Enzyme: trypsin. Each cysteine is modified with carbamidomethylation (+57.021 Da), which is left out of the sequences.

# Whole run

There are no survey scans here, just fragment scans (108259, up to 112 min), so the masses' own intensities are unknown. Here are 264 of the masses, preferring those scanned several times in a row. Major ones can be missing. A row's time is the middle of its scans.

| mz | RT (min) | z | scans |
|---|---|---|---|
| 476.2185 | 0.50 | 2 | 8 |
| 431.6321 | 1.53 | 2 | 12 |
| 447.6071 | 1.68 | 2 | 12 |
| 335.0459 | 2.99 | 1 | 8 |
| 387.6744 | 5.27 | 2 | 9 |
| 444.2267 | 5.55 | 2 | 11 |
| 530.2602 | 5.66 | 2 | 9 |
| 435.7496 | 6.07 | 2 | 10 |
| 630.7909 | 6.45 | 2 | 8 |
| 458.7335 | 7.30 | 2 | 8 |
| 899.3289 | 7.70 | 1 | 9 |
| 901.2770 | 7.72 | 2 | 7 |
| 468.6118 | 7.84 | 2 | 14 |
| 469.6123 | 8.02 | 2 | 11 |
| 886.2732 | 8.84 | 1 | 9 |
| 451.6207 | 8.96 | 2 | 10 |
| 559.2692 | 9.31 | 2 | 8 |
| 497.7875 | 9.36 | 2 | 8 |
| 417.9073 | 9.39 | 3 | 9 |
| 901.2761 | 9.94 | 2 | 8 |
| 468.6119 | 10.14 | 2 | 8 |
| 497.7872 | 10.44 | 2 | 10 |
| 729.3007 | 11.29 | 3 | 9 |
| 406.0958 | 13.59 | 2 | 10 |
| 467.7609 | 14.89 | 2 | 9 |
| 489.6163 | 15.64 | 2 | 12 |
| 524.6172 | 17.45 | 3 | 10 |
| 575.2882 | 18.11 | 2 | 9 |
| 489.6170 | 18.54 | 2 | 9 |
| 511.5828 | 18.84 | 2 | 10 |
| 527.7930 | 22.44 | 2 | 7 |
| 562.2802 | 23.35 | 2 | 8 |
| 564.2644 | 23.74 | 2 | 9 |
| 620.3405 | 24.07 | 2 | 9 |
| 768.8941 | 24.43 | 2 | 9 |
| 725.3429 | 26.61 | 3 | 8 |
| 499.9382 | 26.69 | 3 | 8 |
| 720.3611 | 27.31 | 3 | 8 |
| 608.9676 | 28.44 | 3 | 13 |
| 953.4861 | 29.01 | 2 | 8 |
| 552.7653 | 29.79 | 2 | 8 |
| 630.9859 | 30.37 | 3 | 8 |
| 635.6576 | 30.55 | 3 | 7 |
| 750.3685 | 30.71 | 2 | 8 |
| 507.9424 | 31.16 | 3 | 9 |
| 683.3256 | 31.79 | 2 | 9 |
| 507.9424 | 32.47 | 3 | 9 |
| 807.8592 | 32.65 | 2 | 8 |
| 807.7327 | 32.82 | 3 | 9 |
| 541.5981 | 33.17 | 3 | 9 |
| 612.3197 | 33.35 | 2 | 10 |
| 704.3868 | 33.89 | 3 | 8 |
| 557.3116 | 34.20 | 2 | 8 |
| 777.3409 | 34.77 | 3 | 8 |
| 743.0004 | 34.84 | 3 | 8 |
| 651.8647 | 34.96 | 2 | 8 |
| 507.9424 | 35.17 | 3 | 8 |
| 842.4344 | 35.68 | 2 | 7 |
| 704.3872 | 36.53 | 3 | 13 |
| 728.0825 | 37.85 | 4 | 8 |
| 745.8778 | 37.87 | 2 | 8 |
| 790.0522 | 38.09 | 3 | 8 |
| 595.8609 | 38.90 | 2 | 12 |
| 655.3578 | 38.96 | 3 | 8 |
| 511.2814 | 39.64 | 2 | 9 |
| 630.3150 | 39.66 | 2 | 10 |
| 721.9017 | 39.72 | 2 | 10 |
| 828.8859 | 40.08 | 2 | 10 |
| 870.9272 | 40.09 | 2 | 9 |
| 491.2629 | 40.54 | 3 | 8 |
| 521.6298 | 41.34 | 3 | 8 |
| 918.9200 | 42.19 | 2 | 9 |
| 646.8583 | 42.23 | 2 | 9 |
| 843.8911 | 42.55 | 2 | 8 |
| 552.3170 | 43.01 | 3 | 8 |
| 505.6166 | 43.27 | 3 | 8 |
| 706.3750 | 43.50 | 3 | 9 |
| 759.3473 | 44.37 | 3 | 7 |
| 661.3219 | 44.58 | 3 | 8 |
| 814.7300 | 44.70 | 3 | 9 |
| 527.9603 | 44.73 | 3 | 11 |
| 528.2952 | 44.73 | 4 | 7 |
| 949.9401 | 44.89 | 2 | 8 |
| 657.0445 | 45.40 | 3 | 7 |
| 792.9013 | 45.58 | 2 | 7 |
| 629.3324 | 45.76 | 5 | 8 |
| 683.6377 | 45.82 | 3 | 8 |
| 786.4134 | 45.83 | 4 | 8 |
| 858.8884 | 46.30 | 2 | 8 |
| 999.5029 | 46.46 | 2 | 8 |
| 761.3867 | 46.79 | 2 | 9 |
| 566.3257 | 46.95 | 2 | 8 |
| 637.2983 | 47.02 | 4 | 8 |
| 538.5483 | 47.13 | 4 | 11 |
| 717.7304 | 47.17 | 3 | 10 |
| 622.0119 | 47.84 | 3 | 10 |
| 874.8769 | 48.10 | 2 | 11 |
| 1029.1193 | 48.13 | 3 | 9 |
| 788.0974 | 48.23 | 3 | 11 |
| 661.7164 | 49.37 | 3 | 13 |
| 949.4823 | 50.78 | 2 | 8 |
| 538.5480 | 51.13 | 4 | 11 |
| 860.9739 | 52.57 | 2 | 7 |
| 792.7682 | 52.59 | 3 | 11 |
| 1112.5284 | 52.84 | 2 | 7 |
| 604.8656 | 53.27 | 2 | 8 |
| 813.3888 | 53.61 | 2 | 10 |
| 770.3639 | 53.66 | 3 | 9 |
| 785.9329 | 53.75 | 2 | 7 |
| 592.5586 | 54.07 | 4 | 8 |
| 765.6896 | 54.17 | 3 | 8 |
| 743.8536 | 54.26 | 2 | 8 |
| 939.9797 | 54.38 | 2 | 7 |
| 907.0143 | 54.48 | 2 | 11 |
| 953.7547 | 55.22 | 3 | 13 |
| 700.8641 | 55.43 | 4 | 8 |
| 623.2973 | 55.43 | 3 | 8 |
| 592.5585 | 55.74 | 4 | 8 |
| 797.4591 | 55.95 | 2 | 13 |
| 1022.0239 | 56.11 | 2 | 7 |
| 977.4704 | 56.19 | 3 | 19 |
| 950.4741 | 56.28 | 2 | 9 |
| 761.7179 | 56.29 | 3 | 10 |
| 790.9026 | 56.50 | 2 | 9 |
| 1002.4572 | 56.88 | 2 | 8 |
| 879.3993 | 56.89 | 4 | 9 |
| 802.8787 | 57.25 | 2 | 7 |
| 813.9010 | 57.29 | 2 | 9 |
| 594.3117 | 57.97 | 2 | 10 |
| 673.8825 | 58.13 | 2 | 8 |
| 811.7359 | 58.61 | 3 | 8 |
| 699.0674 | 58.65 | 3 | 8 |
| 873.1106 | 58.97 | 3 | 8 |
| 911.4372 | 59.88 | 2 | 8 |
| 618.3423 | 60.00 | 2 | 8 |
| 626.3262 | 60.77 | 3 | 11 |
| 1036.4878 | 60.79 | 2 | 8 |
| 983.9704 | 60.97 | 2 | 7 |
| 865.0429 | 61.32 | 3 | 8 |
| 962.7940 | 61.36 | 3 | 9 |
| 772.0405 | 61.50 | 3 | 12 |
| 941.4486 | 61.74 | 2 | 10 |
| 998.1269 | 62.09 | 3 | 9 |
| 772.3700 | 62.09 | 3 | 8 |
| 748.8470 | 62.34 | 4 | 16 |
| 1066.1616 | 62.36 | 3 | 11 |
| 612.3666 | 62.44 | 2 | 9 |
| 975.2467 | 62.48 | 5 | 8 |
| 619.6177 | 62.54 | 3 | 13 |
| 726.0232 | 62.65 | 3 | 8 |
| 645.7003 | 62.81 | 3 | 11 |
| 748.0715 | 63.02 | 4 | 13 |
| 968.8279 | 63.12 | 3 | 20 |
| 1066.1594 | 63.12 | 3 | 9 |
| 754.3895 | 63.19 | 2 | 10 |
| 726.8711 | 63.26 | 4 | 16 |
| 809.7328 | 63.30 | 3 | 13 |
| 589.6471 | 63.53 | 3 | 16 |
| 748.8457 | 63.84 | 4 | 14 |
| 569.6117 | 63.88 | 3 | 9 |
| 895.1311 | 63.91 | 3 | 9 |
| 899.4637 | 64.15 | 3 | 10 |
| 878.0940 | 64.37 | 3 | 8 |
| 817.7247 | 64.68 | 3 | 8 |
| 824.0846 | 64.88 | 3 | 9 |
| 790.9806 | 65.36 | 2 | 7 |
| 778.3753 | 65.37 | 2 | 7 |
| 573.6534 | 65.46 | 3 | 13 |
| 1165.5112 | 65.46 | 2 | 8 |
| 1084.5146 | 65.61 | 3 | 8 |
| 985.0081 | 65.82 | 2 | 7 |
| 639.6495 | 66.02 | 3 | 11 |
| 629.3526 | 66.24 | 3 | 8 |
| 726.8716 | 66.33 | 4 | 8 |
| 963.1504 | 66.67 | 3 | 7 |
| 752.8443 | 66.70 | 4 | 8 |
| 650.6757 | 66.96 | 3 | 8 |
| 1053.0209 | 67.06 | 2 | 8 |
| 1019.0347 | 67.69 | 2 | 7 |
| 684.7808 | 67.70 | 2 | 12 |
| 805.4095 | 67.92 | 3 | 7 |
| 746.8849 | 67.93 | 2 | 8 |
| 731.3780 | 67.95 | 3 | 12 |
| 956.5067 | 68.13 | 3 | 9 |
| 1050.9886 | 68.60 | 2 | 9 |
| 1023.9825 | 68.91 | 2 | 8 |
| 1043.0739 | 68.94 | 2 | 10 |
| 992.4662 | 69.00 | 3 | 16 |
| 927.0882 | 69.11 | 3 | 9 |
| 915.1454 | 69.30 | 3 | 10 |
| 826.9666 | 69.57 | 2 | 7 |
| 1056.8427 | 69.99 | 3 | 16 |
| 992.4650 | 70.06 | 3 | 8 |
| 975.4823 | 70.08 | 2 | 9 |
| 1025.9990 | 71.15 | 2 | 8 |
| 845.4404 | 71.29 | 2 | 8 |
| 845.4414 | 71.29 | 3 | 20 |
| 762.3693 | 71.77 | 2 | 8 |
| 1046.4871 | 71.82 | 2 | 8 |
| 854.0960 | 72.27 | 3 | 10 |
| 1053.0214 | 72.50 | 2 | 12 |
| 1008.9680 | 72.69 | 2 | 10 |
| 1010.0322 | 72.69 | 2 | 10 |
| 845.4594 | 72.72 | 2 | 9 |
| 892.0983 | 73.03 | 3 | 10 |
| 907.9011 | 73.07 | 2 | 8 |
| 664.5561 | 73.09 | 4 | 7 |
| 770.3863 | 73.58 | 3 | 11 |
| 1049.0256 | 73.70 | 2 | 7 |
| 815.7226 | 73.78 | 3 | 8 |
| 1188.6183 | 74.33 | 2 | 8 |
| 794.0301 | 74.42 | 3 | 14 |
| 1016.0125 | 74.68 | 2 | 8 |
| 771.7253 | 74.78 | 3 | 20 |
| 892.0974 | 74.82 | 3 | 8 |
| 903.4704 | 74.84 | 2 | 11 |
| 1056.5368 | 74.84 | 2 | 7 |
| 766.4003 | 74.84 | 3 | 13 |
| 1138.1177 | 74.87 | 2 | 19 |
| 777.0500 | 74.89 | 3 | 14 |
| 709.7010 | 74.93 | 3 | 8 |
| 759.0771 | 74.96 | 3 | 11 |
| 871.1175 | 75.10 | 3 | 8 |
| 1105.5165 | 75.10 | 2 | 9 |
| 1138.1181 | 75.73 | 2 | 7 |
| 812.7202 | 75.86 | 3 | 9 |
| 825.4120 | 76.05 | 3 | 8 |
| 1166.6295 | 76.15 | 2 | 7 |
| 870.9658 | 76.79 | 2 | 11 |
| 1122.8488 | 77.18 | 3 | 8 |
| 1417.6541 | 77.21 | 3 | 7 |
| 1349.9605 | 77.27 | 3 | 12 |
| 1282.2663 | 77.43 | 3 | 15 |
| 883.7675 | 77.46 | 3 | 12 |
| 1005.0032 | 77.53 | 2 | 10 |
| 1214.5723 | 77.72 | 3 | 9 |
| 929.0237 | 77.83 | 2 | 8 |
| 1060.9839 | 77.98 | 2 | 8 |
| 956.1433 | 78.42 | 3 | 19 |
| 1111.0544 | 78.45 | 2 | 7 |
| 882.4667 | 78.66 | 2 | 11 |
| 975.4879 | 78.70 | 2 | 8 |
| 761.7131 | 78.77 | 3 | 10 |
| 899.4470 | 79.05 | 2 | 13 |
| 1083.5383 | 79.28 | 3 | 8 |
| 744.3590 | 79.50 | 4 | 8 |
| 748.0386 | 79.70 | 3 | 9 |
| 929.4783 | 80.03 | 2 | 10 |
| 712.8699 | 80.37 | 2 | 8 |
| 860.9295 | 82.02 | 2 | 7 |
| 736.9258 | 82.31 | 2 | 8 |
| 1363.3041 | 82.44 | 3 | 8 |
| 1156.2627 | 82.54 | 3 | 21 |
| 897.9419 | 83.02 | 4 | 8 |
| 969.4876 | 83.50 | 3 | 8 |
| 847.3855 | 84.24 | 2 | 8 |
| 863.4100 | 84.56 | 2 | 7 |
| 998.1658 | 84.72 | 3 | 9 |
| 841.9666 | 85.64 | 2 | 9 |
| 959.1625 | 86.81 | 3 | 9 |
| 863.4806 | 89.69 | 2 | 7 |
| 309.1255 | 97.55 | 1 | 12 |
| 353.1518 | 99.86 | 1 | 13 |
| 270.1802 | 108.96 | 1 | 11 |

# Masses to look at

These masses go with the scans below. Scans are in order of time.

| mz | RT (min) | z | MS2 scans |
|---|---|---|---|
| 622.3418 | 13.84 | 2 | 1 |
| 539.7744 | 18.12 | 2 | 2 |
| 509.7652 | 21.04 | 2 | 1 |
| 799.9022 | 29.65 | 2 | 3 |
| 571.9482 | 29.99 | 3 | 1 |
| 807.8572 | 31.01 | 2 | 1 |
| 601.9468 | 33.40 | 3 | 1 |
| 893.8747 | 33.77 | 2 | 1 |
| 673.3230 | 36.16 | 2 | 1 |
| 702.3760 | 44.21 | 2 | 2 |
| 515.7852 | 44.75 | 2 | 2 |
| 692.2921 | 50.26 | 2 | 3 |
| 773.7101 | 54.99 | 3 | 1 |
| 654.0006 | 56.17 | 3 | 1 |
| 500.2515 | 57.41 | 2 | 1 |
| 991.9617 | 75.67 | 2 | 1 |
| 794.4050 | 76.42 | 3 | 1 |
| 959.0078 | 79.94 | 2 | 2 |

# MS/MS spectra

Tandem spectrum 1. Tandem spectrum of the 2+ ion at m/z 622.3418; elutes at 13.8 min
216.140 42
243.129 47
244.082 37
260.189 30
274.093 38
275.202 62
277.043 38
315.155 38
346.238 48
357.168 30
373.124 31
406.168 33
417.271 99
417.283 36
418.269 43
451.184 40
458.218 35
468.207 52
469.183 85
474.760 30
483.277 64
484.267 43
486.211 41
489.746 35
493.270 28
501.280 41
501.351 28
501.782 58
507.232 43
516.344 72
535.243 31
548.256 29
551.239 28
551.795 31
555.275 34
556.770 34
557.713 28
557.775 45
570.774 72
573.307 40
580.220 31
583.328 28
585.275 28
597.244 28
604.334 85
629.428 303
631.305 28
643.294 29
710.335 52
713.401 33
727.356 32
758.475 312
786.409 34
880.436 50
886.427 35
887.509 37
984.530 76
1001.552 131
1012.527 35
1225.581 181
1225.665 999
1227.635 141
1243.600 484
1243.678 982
Candidates:
1) ELNEELVAAKK (99%)
Ion assignments: precursor (1243.68) | y7 (758.48) | y6 (629.43) | y9 (1001.55) | b4-NH3 (469.18) | y9-NH3 (984.53) | y5 (516.34) | y2 (275.20) | b4-H2O (468.21) | b6-H2O (710.34) | b8-H2O (880.44) | y3 (346.24) | b2 (243.13) | y9++ (501.28) | b4 (486.21) | y8 (887.51) | y4 (417.28) | a4 (458.22) | b3 (357.17) | b5-H2O (597.24)

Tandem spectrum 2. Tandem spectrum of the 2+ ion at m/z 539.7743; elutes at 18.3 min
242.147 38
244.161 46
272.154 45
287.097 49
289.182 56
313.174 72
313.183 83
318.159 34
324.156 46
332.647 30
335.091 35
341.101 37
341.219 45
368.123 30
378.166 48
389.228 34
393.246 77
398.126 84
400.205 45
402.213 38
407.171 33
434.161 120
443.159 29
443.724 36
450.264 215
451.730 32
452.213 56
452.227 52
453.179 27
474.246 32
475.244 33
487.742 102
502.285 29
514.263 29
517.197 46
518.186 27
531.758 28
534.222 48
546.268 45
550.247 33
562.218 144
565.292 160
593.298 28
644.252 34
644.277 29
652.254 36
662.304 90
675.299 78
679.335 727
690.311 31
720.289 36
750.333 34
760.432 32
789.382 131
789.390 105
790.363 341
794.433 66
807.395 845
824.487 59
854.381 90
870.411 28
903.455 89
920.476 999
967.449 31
Candidates:
1) SALQNDGFVK (99%)
Ion assignments: y8 (920.48) | y7 (807.40) | y6 (679.34) | y7-NH3 (790.36) | y4 (450.26) | y5 (565.29) | int NDGF (434.16) | y7-H2O (789.39) | y9-NH3++ (487.74) | y6-NH3 (662.30) | y8-NH3 (903.46) | int ALQ (313.18) | y3 (393.25) | y8-NH3++ (452.23) | int NDG (287.10) | a3 (244.16) | b3 (272.15) | int LQ (242.15) | y8-H2O++ (451.73) | b5 (514.26)

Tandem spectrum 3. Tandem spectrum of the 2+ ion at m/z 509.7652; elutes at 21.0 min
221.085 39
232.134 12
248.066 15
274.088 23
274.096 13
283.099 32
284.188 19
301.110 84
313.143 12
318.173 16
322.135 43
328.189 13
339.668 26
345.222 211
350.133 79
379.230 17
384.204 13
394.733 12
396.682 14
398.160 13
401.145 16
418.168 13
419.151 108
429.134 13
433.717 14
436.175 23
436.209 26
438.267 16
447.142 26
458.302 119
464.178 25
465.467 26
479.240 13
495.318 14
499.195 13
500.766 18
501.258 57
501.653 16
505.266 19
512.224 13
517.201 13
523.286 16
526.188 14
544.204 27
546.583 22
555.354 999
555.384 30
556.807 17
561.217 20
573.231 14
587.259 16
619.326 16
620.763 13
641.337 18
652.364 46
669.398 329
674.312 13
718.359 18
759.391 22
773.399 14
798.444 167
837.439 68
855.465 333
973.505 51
Candidates: unknown

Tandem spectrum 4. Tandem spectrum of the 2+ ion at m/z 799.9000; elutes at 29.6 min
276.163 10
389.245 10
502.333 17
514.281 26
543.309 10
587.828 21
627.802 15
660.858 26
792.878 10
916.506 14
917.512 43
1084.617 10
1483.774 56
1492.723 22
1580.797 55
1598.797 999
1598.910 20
Candidates:
1) DYFKEDDALLNKK (90%)
Ion assignments: precursor (1598.80) | y12 (1483.77) | y11++ (660.86) | y4 (502.33) | y8 (916.51) | y3 (389.25)

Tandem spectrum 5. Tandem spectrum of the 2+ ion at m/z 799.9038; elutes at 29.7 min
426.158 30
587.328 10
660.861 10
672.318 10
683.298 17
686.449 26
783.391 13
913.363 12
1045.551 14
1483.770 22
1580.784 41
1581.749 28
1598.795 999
Candidates:
1) DYFKEDDALLNKK (90%)
Ion assignments: precursor (1598.80) | b3 (426.16) | y6 (686.45) | y12 (1483.77) | b5 (683.30) | y9 (1045.55) | b7 (913.36) | y10++ (587.33) | y11++ (660.86)

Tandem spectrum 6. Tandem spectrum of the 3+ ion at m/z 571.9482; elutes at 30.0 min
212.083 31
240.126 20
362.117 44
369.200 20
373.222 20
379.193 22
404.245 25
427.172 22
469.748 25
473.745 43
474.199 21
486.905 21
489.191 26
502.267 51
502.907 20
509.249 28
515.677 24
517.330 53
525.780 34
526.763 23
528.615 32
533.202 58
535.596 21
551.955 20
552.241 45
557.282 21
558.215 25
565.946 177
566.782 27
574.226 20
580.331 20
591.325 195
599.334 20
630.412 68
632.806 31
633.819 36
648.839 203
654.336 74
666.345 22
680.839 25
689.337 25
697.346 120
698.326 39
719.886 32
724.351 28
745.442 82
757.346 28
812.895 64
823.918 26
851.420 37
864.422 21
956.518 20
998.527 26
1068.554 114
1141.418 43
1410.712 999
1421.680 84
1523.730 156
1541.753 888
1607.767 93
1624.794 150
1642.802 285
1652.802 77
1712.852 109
Candidates:
1) ATMNDLADHDLLKEK (99%)
Ion assignments: y12 (1410.71) | y13 (1541.75) | y14 (1642.80) | y11++ (648.84) | y10++ (591.33) | precursor-H2O+++ (565.95) | y13-H2O (1523.73) | y14-H2O (1624.79) | y12-NH3++ (697.35) | y9 (1068.55) | b13-NH3 (1421.68) | y6 (745.44) | y5 (630.41) | y14-H2O++ (812.90) | b5 (533.20) | y4 (517.33) | y9-H2O++ (525.78) | y3 (404.25) | int MNDL (474.20) | y6++ (373.22)

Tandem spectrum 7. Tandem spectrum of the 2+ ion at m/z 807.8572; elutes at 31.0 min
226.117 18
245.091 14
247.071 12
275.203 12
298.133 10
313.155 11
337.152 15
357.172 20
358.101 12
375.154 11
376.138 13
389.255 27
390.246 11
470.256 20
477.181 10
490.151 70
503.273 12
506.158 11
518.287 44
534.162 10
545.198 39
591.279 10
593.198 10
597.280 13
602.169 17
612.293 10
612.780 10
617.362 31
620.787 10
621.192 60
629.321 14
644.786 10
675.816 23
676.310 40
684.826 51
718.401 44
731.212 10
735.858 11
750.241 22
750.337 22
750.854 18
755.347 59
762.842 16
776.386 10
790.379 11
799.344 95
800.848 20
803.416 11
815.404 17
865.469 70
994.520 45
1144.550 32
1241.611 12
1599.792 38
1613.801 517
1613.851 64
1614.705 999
Candidates:
1) DMQDMEFTVENKK (99%)
Ion assignments: precursor (1614.71) | precursor-NH3++ (799.34) | b4 (490.15) | y7 (865.47) | b5 (621.19) | y11++ (684.83) | y8 (994.52) | y6 (718.40) | y4 (518.29) | y11-NH3++ (676.31) | y5 (617.36) | y3 (389.26) | y11-H2O++ (675.82) | b6 (750.24) | y12++ (750.34) | y2 (275.20) | b2 (247.07) | b3-NH3 (358.10) | a5 (593.20) | y10-NH3++ (612.29) | y10++ (620.79)

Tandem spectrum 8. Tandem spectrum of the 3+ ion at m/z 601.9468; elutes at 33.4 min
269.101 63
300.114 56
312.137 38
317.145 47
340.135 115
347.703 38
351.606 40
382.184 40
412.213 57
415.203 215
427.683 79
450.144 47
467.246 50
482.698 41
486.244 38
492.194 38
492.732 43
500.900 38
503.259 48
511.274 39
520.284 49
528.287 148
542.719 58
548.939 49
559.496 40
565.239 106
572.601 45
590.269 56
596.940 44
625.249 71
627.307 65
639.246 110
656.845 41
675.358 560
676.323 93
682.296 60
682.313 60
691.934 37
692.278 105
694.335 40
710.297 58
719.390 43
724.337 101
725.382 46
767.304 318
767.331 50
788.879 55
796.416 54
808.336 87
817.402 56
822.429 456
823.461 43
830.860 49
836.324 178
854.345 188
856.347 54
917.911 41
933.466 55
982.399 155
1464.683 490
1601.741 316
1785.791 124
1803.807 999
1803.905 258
Candidates:
1) AMHPN(deam)SAGSQFFIMHK (90%)
Ion assignments: precursor (1803.81) | y5 (675.36) | y13 (1464.68) | y6 (822.43) | b8 (767.30) | y14 (1601.74) | y3 (415.20) | b9 (854.35) | b9-H2O (836.32) | b10 (982.40) | y4 (528.29) | b3 (340.14) | b6 (639.25) | b11++ (565.24) | b7-H2O (692.28) | y13-NH3++ (724.34) | b9++ (427.68) | a7 (682.30) | b7 (710.30) | y7-NH3 (933.47) | b10-H2O++ (482.70) | y4-NH3 (511.27)

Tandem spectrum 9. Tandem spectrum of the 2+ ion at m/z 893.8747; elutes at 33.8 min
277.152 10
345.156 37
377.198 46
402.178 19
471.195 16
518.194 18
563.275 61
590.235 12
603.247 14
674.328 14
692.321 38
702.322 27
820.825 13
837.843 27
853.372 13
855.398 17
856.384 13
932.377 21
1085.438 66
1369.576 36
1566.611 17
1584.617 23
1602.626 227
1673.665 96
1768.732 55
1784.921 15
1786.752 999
Candidates: unassigned

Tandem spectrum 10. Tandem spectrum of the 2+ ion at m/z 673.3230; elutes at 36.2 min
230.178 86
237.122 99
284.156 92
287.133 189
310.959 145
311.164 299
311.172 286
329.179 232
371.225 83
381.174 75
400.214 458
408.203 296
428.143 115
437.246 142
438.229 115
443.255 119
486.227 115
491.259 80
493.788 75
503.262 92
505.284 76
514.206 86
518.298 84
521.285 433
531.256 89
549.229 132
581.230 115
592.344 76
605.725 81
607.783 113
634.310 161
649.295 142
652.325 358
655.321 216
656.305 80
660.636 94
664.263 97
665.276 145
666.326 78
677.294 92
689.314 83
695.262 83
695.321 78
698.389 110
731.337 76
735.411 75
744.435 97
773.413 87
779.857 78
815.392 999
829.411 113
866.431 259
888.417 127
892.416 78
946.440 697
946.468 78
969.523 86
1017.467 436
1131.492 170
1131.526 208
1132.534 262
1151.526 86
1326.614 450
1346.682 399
Candidates:
1) ITNAMYMISSSK (99%)
Ion assignments: y7 (815.39) | y8 (946.44) | b4 (400.21) | y9 (1017.47) | y5 (521.29) | y6 (652.33) | y4 (408.20) | b3-H2O (311.17) | y10 isotope (1132.53) | b3 (329.18) | y10 (1131.53) | int TNA (287.13) | y6-H2O (634.31) | y11-H2O++ (607.78) | a5 (503.26) | b6-NH3 (677.29) | b5 (531.26)

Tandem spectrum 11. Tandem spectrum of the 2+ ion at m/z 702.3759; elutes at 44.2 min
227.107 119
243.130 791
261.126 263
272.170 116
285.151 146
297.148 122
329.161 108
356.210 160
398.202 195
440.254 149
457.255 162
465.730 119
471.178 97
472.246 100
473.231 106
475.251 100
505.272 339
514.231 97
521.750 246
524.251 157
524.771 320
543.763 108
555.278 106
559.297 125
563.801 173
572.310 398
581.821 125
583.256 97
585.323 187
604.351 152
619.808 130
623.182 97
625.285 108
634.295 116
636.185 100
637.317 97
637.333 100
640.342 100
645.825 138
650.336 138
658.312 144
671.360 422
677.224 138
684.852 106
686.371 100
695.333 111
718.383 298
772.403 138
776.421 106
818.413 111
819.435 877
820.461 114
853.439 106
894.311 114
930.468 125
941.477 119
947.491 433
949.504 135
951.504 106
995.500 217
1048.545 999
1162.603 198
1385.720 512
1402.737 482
Candidates:
1) IELTQTNVNIMK (99%)
Ion assignments: y9 (1048.55) | y7 (819.44) | b2 (243.13) | y8 (947.49) | y10-H2O++ (572.31) | y4 (505.27) | y9++ (524.77) | y6 (718.38) | y2-NH3 (261.13) | b9-H2O (995.50) | b5 (585.32) | b4 (457.26) | b3 (356.21) | y5 (604.35) | y11++ (645.83) | y8-NH3 (930.47) | y8-NH3++ (465.73) | y11-NH3++ (637.33) | b6 (686.37)

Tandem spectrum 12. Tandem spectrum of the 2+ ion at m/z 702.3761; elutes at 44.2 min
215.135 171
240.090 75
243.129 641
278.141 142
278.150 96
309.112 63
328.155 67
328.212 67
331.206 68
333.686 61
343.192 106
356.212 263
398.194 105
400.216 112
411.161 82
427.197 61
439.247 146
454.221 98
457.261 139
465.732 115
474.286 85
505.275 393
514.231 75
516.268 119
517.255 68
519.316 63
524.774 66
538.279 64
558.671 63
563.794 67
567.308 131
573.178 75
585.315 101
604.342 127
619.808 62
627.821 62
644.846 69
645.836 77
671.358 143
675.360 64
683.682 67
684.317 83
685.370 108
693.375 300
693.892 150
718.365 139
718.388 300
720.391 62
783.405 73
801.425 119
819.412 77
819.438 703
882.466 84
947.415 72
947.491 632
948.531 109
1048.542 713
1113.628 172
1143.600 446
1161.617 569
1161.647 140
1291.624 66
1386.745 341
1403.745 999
The same precursor as scan 11 and at about the same time. Recurring here: that scan's y4, y5, y6, y7, y8, y9, y9++ and y11++.
Candidates:
1) IELTQTNVNIMK (99%)
Ion assignments: precursor (1403.75) | y9 (1048.54) | y7 (819.44) | b2 (243.13) | y8 (947.49) | y10 (1161.62) | y10-H2O (1143.60) | y4 (505.28) | precursor-H2O++ (693.38) | y6 (718.39) | b3 (356.21) | a2 (215.14) | b4-H2O (439.25) | b4 (457.26) | b5-H2O (567.31) | y5 (604.34) | y9-NH3++ (516.27) | y7-H2O (801.43) | y8-NH3++ (465.73) | int LTQ (343.19) | b5 (585.32) | y2 (278.15) | b8-NH3 (882.47) | y11++ (645.84) | y9++ (524.77)

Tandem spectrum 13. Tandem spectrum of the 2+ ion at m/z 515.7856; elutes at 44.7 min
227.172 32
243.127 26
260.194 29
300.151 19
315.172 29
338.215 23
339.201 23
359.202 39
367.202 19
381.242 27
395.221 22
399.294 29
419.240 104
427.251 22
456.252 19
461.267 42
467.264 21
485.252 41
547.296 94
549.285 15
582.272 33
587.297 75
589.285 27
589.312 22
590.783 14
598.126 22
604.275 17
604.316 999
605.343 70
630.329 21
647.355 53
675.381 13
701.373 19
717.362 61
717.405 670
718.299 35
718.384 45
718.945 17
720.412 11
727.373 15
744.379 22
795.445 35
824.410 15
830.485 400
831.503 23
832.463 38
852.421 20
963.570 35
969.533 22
Candidates:
1) AELLGQIMR (99%)
Ion assignments: y5 (604.32) | y6 (717.41) | y7 (830.49) | y3 (419.24) | y4 (547.30) | y5-NH3 (587.30) | y6++ (359.20) | int LL (227.17) | b4 (427.25)

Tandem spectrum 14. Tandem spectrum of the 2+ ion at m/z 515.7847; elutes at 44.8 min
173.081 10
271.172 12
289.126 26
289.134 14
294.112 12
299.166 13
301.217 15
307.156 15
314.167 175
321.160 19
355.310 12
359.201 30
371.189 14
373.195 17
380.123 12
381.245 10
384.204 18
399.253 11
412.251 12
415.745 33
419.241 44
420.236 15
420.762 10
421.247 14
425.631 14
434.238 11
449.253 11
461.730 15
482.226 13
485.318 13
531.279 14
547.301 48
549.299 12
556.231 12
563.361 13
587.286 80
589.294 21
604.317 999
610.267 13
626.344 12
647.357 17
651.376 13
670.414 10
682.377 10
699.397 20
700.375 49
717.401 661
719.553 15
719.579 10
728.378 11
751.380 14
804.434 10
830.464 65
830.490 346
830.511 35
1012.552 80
Same precursor as scan 13 and at about the same time. Shared peaks include scan 13's y3, y4, y5, y6, y6++ and y7.
Candidates:
1) AELLGQIMR (99%)
Ion assignments: y5 (604.32) | y6 (717.40) | y7 (830.49) | b3 (314.17) | y5-NH3 (587.29) | y6-NH3 (700.38) | y4 (547.30) | y3 (419.24) | y7++ (415.75) | y6++ (359.20) | y2-NH3 (289.13) | int LGQ (299.17) | int LLGQ (412.25)

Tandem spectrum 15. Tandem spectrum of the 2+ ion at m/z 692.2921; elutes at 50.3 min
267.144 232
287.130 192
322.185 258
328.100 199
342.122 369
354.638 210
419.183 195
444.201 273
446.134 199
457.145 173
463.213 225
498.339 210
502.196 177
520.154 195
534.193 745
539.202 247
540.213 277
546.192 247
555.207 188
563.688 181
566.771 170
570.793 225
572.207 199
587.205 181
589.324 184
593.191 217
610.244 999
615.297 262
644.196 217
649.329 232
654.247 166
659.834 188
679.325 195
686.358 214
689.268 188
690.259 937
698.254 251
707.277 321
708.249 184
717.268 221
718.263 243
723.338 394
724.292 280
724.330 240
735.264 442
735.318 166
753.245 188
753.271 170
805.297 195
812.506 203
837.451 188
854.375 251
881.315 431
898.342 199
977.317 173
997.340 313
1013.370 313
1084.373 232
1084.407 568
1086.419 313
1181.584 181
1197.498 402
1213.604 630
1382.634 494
Candidates:
1) EACNPYYDALPA (99%)
Ion assignments: b9 (1084.41) | b6 (735.26) | b7-NH3 (881.32) | b10 (1197.50) | b8 (1013.37) | b6-NH3 (718.26) | y6 (649.33) | b6-H2O (717.27) | b5 (572.21) | b7 (898.34) | b4-H2O (457.15)

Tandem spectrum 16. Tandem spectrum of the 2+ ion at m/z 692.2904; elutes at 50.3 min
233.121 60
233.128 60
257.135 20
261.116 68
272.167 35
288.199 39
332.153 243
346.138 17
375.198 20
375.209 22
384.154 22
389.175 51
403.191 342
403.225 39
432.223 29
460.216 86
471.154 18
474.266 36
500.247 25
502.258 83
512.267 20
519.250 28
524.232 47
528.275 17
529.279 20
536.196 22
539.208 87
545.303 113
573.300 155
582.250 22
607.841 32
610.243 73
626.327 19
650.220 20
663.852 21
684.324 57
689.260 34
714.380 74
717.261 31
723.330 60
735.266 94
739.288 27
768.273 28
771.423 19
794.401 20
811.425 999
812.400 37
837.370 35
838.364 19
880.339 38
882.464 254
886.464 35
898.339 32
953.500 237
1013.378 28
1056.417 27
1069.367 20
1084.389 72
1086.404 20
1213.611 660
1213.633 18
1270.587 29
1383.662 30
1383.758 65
Candidates:
1) EACNPYYDALPA (50%)
Ion assignments: b6 (735.27) | b9 (1084.39) | b7-H2O (880.34) | b7 (898.34) | b6-H2O (717.26) | b8 (1013.38)

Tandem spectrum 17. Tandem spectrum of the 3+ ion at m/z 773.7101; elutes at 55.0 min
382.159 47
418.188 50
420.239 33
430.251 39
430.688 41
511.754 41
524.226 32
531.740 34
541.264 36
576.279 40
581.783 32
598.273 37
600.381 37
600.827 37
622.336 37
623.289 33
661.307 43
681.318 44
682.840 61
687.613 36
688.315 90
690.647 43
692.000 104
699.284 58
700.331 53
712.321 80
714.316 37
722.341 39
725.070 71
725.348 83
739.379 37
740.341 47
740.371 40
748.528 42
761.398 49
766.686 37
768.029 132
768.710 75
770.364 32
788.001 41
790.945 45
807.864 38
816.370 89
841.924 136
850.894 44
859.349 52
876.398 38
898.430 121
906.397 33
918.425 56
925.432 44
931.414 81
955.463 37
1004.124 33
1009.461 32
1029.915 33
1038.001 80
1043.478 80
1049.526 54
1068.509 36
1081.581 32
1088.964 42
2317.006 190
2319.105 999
Candidates:
1) FVYNGGGFIGVGEPAAHQWQGK (60%)
Ion assignments: precursor (2319.11) | precursor-NH3+++ (768.03) | y18++ (898.43) | y13++ (682.84) | y9++ (511.75) | y10++ (576.28) | y14++ (739.38) | b9 (955.46)

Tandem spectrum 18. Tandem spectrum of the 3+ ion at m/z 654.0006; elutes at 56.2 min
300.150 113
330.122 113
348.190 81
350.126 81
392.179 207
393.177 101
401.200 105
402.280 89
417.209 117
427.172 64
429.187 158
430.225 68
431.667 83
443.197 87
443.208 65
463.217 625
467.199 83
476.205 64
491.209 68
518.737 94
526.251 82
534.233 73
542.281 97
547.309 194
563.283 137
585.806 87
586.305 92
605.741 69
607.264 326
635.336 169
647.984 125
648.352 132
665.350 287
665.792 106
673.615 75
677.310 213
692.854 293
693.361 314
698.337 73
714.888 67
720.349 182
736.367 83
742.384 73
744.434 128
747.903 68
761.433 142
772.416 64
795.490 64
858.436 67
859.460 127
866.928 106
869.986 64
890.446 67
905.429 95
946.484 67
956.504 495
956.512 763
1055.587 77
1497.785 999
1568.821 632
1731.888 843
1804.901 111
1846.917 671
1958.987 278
Candidates:
1) IDYAIDVDVPDDNIVKR (99%)
Ion assignments: y13 (1497.79) | y15 (1731.89) | y8 (956.51) | y16 (1846.92) | y14 (1568.82) | b4 (463.22) | y12++ isotope (693.36) | y12++ (692.85) | b3 (392.18) | y11++ (635.34) | y6 (744.43) | y7 (859.46) | b8 (905.43) | y10++ isotope (586.31) | y3 (402.28) | y10++ (585.81) | int YAI (348.19) | y9 (1055.59)

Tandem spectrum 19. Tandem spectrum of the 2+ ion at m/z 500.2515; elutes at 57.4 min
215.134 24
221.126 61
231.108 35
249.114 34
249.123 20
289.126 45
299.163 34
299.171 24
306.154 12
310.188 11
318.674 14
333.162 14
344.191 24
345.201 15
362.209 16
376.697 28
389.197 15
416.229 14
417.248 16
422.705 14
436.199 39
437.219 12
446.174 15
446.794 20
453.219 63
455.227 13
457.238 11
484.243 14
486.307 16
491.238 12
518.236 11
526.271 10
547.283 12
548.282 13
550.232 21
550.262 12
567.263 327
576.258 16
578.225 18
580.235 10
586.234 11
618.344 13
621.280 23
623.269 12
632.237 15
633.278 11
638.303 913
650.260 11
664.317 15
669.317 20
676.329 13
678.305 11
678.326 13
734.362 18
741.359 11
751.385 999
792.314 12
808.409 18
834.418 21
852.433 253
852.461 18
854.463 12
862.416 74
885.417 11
Candidates:
1) FTLANFMR (99%)
Ion assignments: y6 (751.39) | y5 (638.30) | y4 (567.26) | y7 (852.43) | y3 (453.22) | a2 (221.13) | y2-NH3 (289.13) | y3-NH3 (436.20) | b2-H2O (231.11) | int LAN (299.17) | b3-H2O (344.19) | y5-NH3 (621.28) | y4-NH3 (550.23) | y7-H2O (834.42) | b2 (249.12) | y6-NH3 (734.36) | b3 (362.21) | b6-H2O (676.33) | y2 (306.15) | b5 (547.28)

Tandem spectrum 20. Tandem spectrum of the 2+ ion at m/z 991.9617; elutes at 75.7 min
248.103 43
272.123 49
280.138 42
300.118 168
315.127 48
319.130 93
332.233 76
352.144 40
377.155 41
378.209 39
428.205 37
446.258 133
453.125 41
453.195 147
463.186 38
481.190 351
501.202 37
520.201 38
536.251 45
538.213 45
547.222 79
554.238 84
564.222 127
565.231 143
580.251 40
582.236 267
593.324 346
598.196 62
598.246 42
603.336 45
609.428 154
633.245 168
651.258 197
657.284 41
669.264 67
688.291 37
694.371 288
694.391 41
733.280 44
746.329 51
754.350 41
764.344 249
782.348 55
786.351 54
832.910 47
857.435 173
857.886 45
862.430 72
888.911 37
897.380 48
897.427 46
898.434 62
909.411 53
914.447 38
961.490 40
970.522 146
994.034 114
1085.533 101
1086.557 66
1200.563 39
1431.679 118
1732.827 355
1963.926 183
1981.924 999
Candidates: none found

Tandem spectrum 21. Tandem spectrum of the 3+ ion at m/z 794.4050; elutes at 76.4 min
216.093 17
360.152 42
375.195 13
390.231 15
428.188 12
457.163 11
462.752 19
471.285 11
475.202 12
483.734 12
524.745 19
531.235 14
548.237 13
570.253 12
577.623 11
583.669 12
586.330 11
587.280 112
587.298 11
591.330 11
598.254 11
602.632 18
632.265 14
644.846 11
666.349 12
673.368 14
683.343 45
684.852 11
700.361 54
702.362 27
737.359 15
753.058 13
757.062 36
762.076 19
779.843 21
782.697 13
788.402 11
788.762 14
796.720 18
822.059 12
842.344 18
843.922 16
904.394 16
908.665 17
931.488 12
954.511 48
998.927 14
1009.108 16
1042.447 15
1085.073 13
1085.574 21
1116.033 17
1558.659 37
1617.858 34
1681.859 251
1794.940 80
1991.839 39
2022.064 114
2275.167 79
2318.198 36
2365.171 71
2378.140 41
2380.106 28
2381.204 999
Candidates:
1) DPFNLIPVALGHEGTGEIVAM(ox)GK (90%)
Ion assignments: precursor (2381.20) | y17 (1681.86) | y20 (2022.06) | b5 (587.28) | y18 (1794.94) | b6 (700.36) | y19++ (954.51) | b6-NH3 (683.34) | b3 (360.15) | y17-CH4SO (1617.86) | b13++ (702.36) | y21++ isotope (1085.57) | y21++ (1085.07) | b5-NH3 (570.25) | precursor-H2O+++ (788.40) | b4-NH3 (457.16)

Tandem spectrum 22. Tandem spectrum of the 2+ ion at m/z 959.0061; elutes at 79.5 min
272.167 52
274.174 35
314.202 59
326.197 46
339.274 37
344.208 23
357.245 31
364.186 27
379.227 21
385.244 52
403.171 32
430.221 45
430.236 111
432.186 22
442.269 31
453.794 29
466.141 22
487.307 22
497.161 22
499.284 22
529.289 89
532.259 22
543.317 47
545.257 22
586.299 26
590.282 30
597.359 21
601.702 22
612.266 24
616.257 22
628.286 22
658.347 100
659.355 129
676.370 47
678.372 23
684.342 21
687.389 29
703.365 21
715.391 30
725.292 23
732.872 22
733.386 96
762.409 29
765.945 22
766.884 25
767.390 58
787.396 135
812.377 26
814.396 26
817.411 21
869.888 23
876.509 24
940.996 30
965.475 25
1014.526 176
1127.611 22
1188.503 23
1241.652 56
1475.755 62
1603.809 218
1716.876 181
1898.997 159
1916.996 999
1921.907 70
Candidates:
1) SLLAGSFGGINLEDISAPR (99%)
Ion assignments: precursor (1917.00) | y16 (1603.81) | y17 (1716.88) | y9 (1014.53) | y7 (787.40) | y4 (430.24) | y6 (658.35) | b8 (733.39) | b6 (529.29) | y14 (1475.76) | b3 (314.20) | y12 (1241.65) | y2 (272.17) | b4 (385.24) | y5 (543.32) | b7 (676.37) | b5 (442.27) | b8-H2O (715.39) | y15++ (766.88) | y10 (1127.61)

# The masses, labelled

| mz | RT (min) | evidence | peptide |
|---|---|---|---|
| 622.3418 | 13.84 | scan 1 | ELNEELVAAKK |
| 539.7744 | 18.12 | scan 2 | SALQNDGFVK |
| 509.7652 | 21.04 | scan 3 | unknown |
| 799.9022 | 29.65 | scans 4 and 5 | DYFKEDDALLNKK |
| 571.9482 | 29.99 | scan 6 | ATMNDLADHDLLKEK |
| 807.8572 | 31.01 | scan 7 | DMQDMEFTVENKK |
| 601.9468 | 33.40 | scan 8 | AMHPN(deam)SAGSQFFIMHK |
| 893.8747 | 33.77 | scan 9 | unknown |
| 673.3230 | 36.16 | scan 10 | ITNAMYMISSSK |
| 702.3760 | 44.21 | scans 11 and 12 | IELTQTNVNIMK |
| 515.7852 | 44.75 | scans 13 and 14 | AELLGQIMR |
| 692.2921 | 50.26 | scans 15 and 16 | EACNPYYDALPA |
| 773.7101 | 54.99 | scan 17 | FVYNGGGFIGVGEPAAHQWQGK (uncertain) |
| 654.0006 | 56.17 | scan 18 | IDYAIDVDVPDDNIVKR |
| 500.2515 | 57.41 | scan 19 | FTLANFMR |
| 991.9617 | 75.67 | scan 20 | unknown |
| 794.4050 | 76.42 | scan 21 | DPFNLIPVALGHEGTGEIVAM(ox)GK |
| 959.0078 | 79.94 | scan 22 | SLLAGSFGGINLEDISAPR |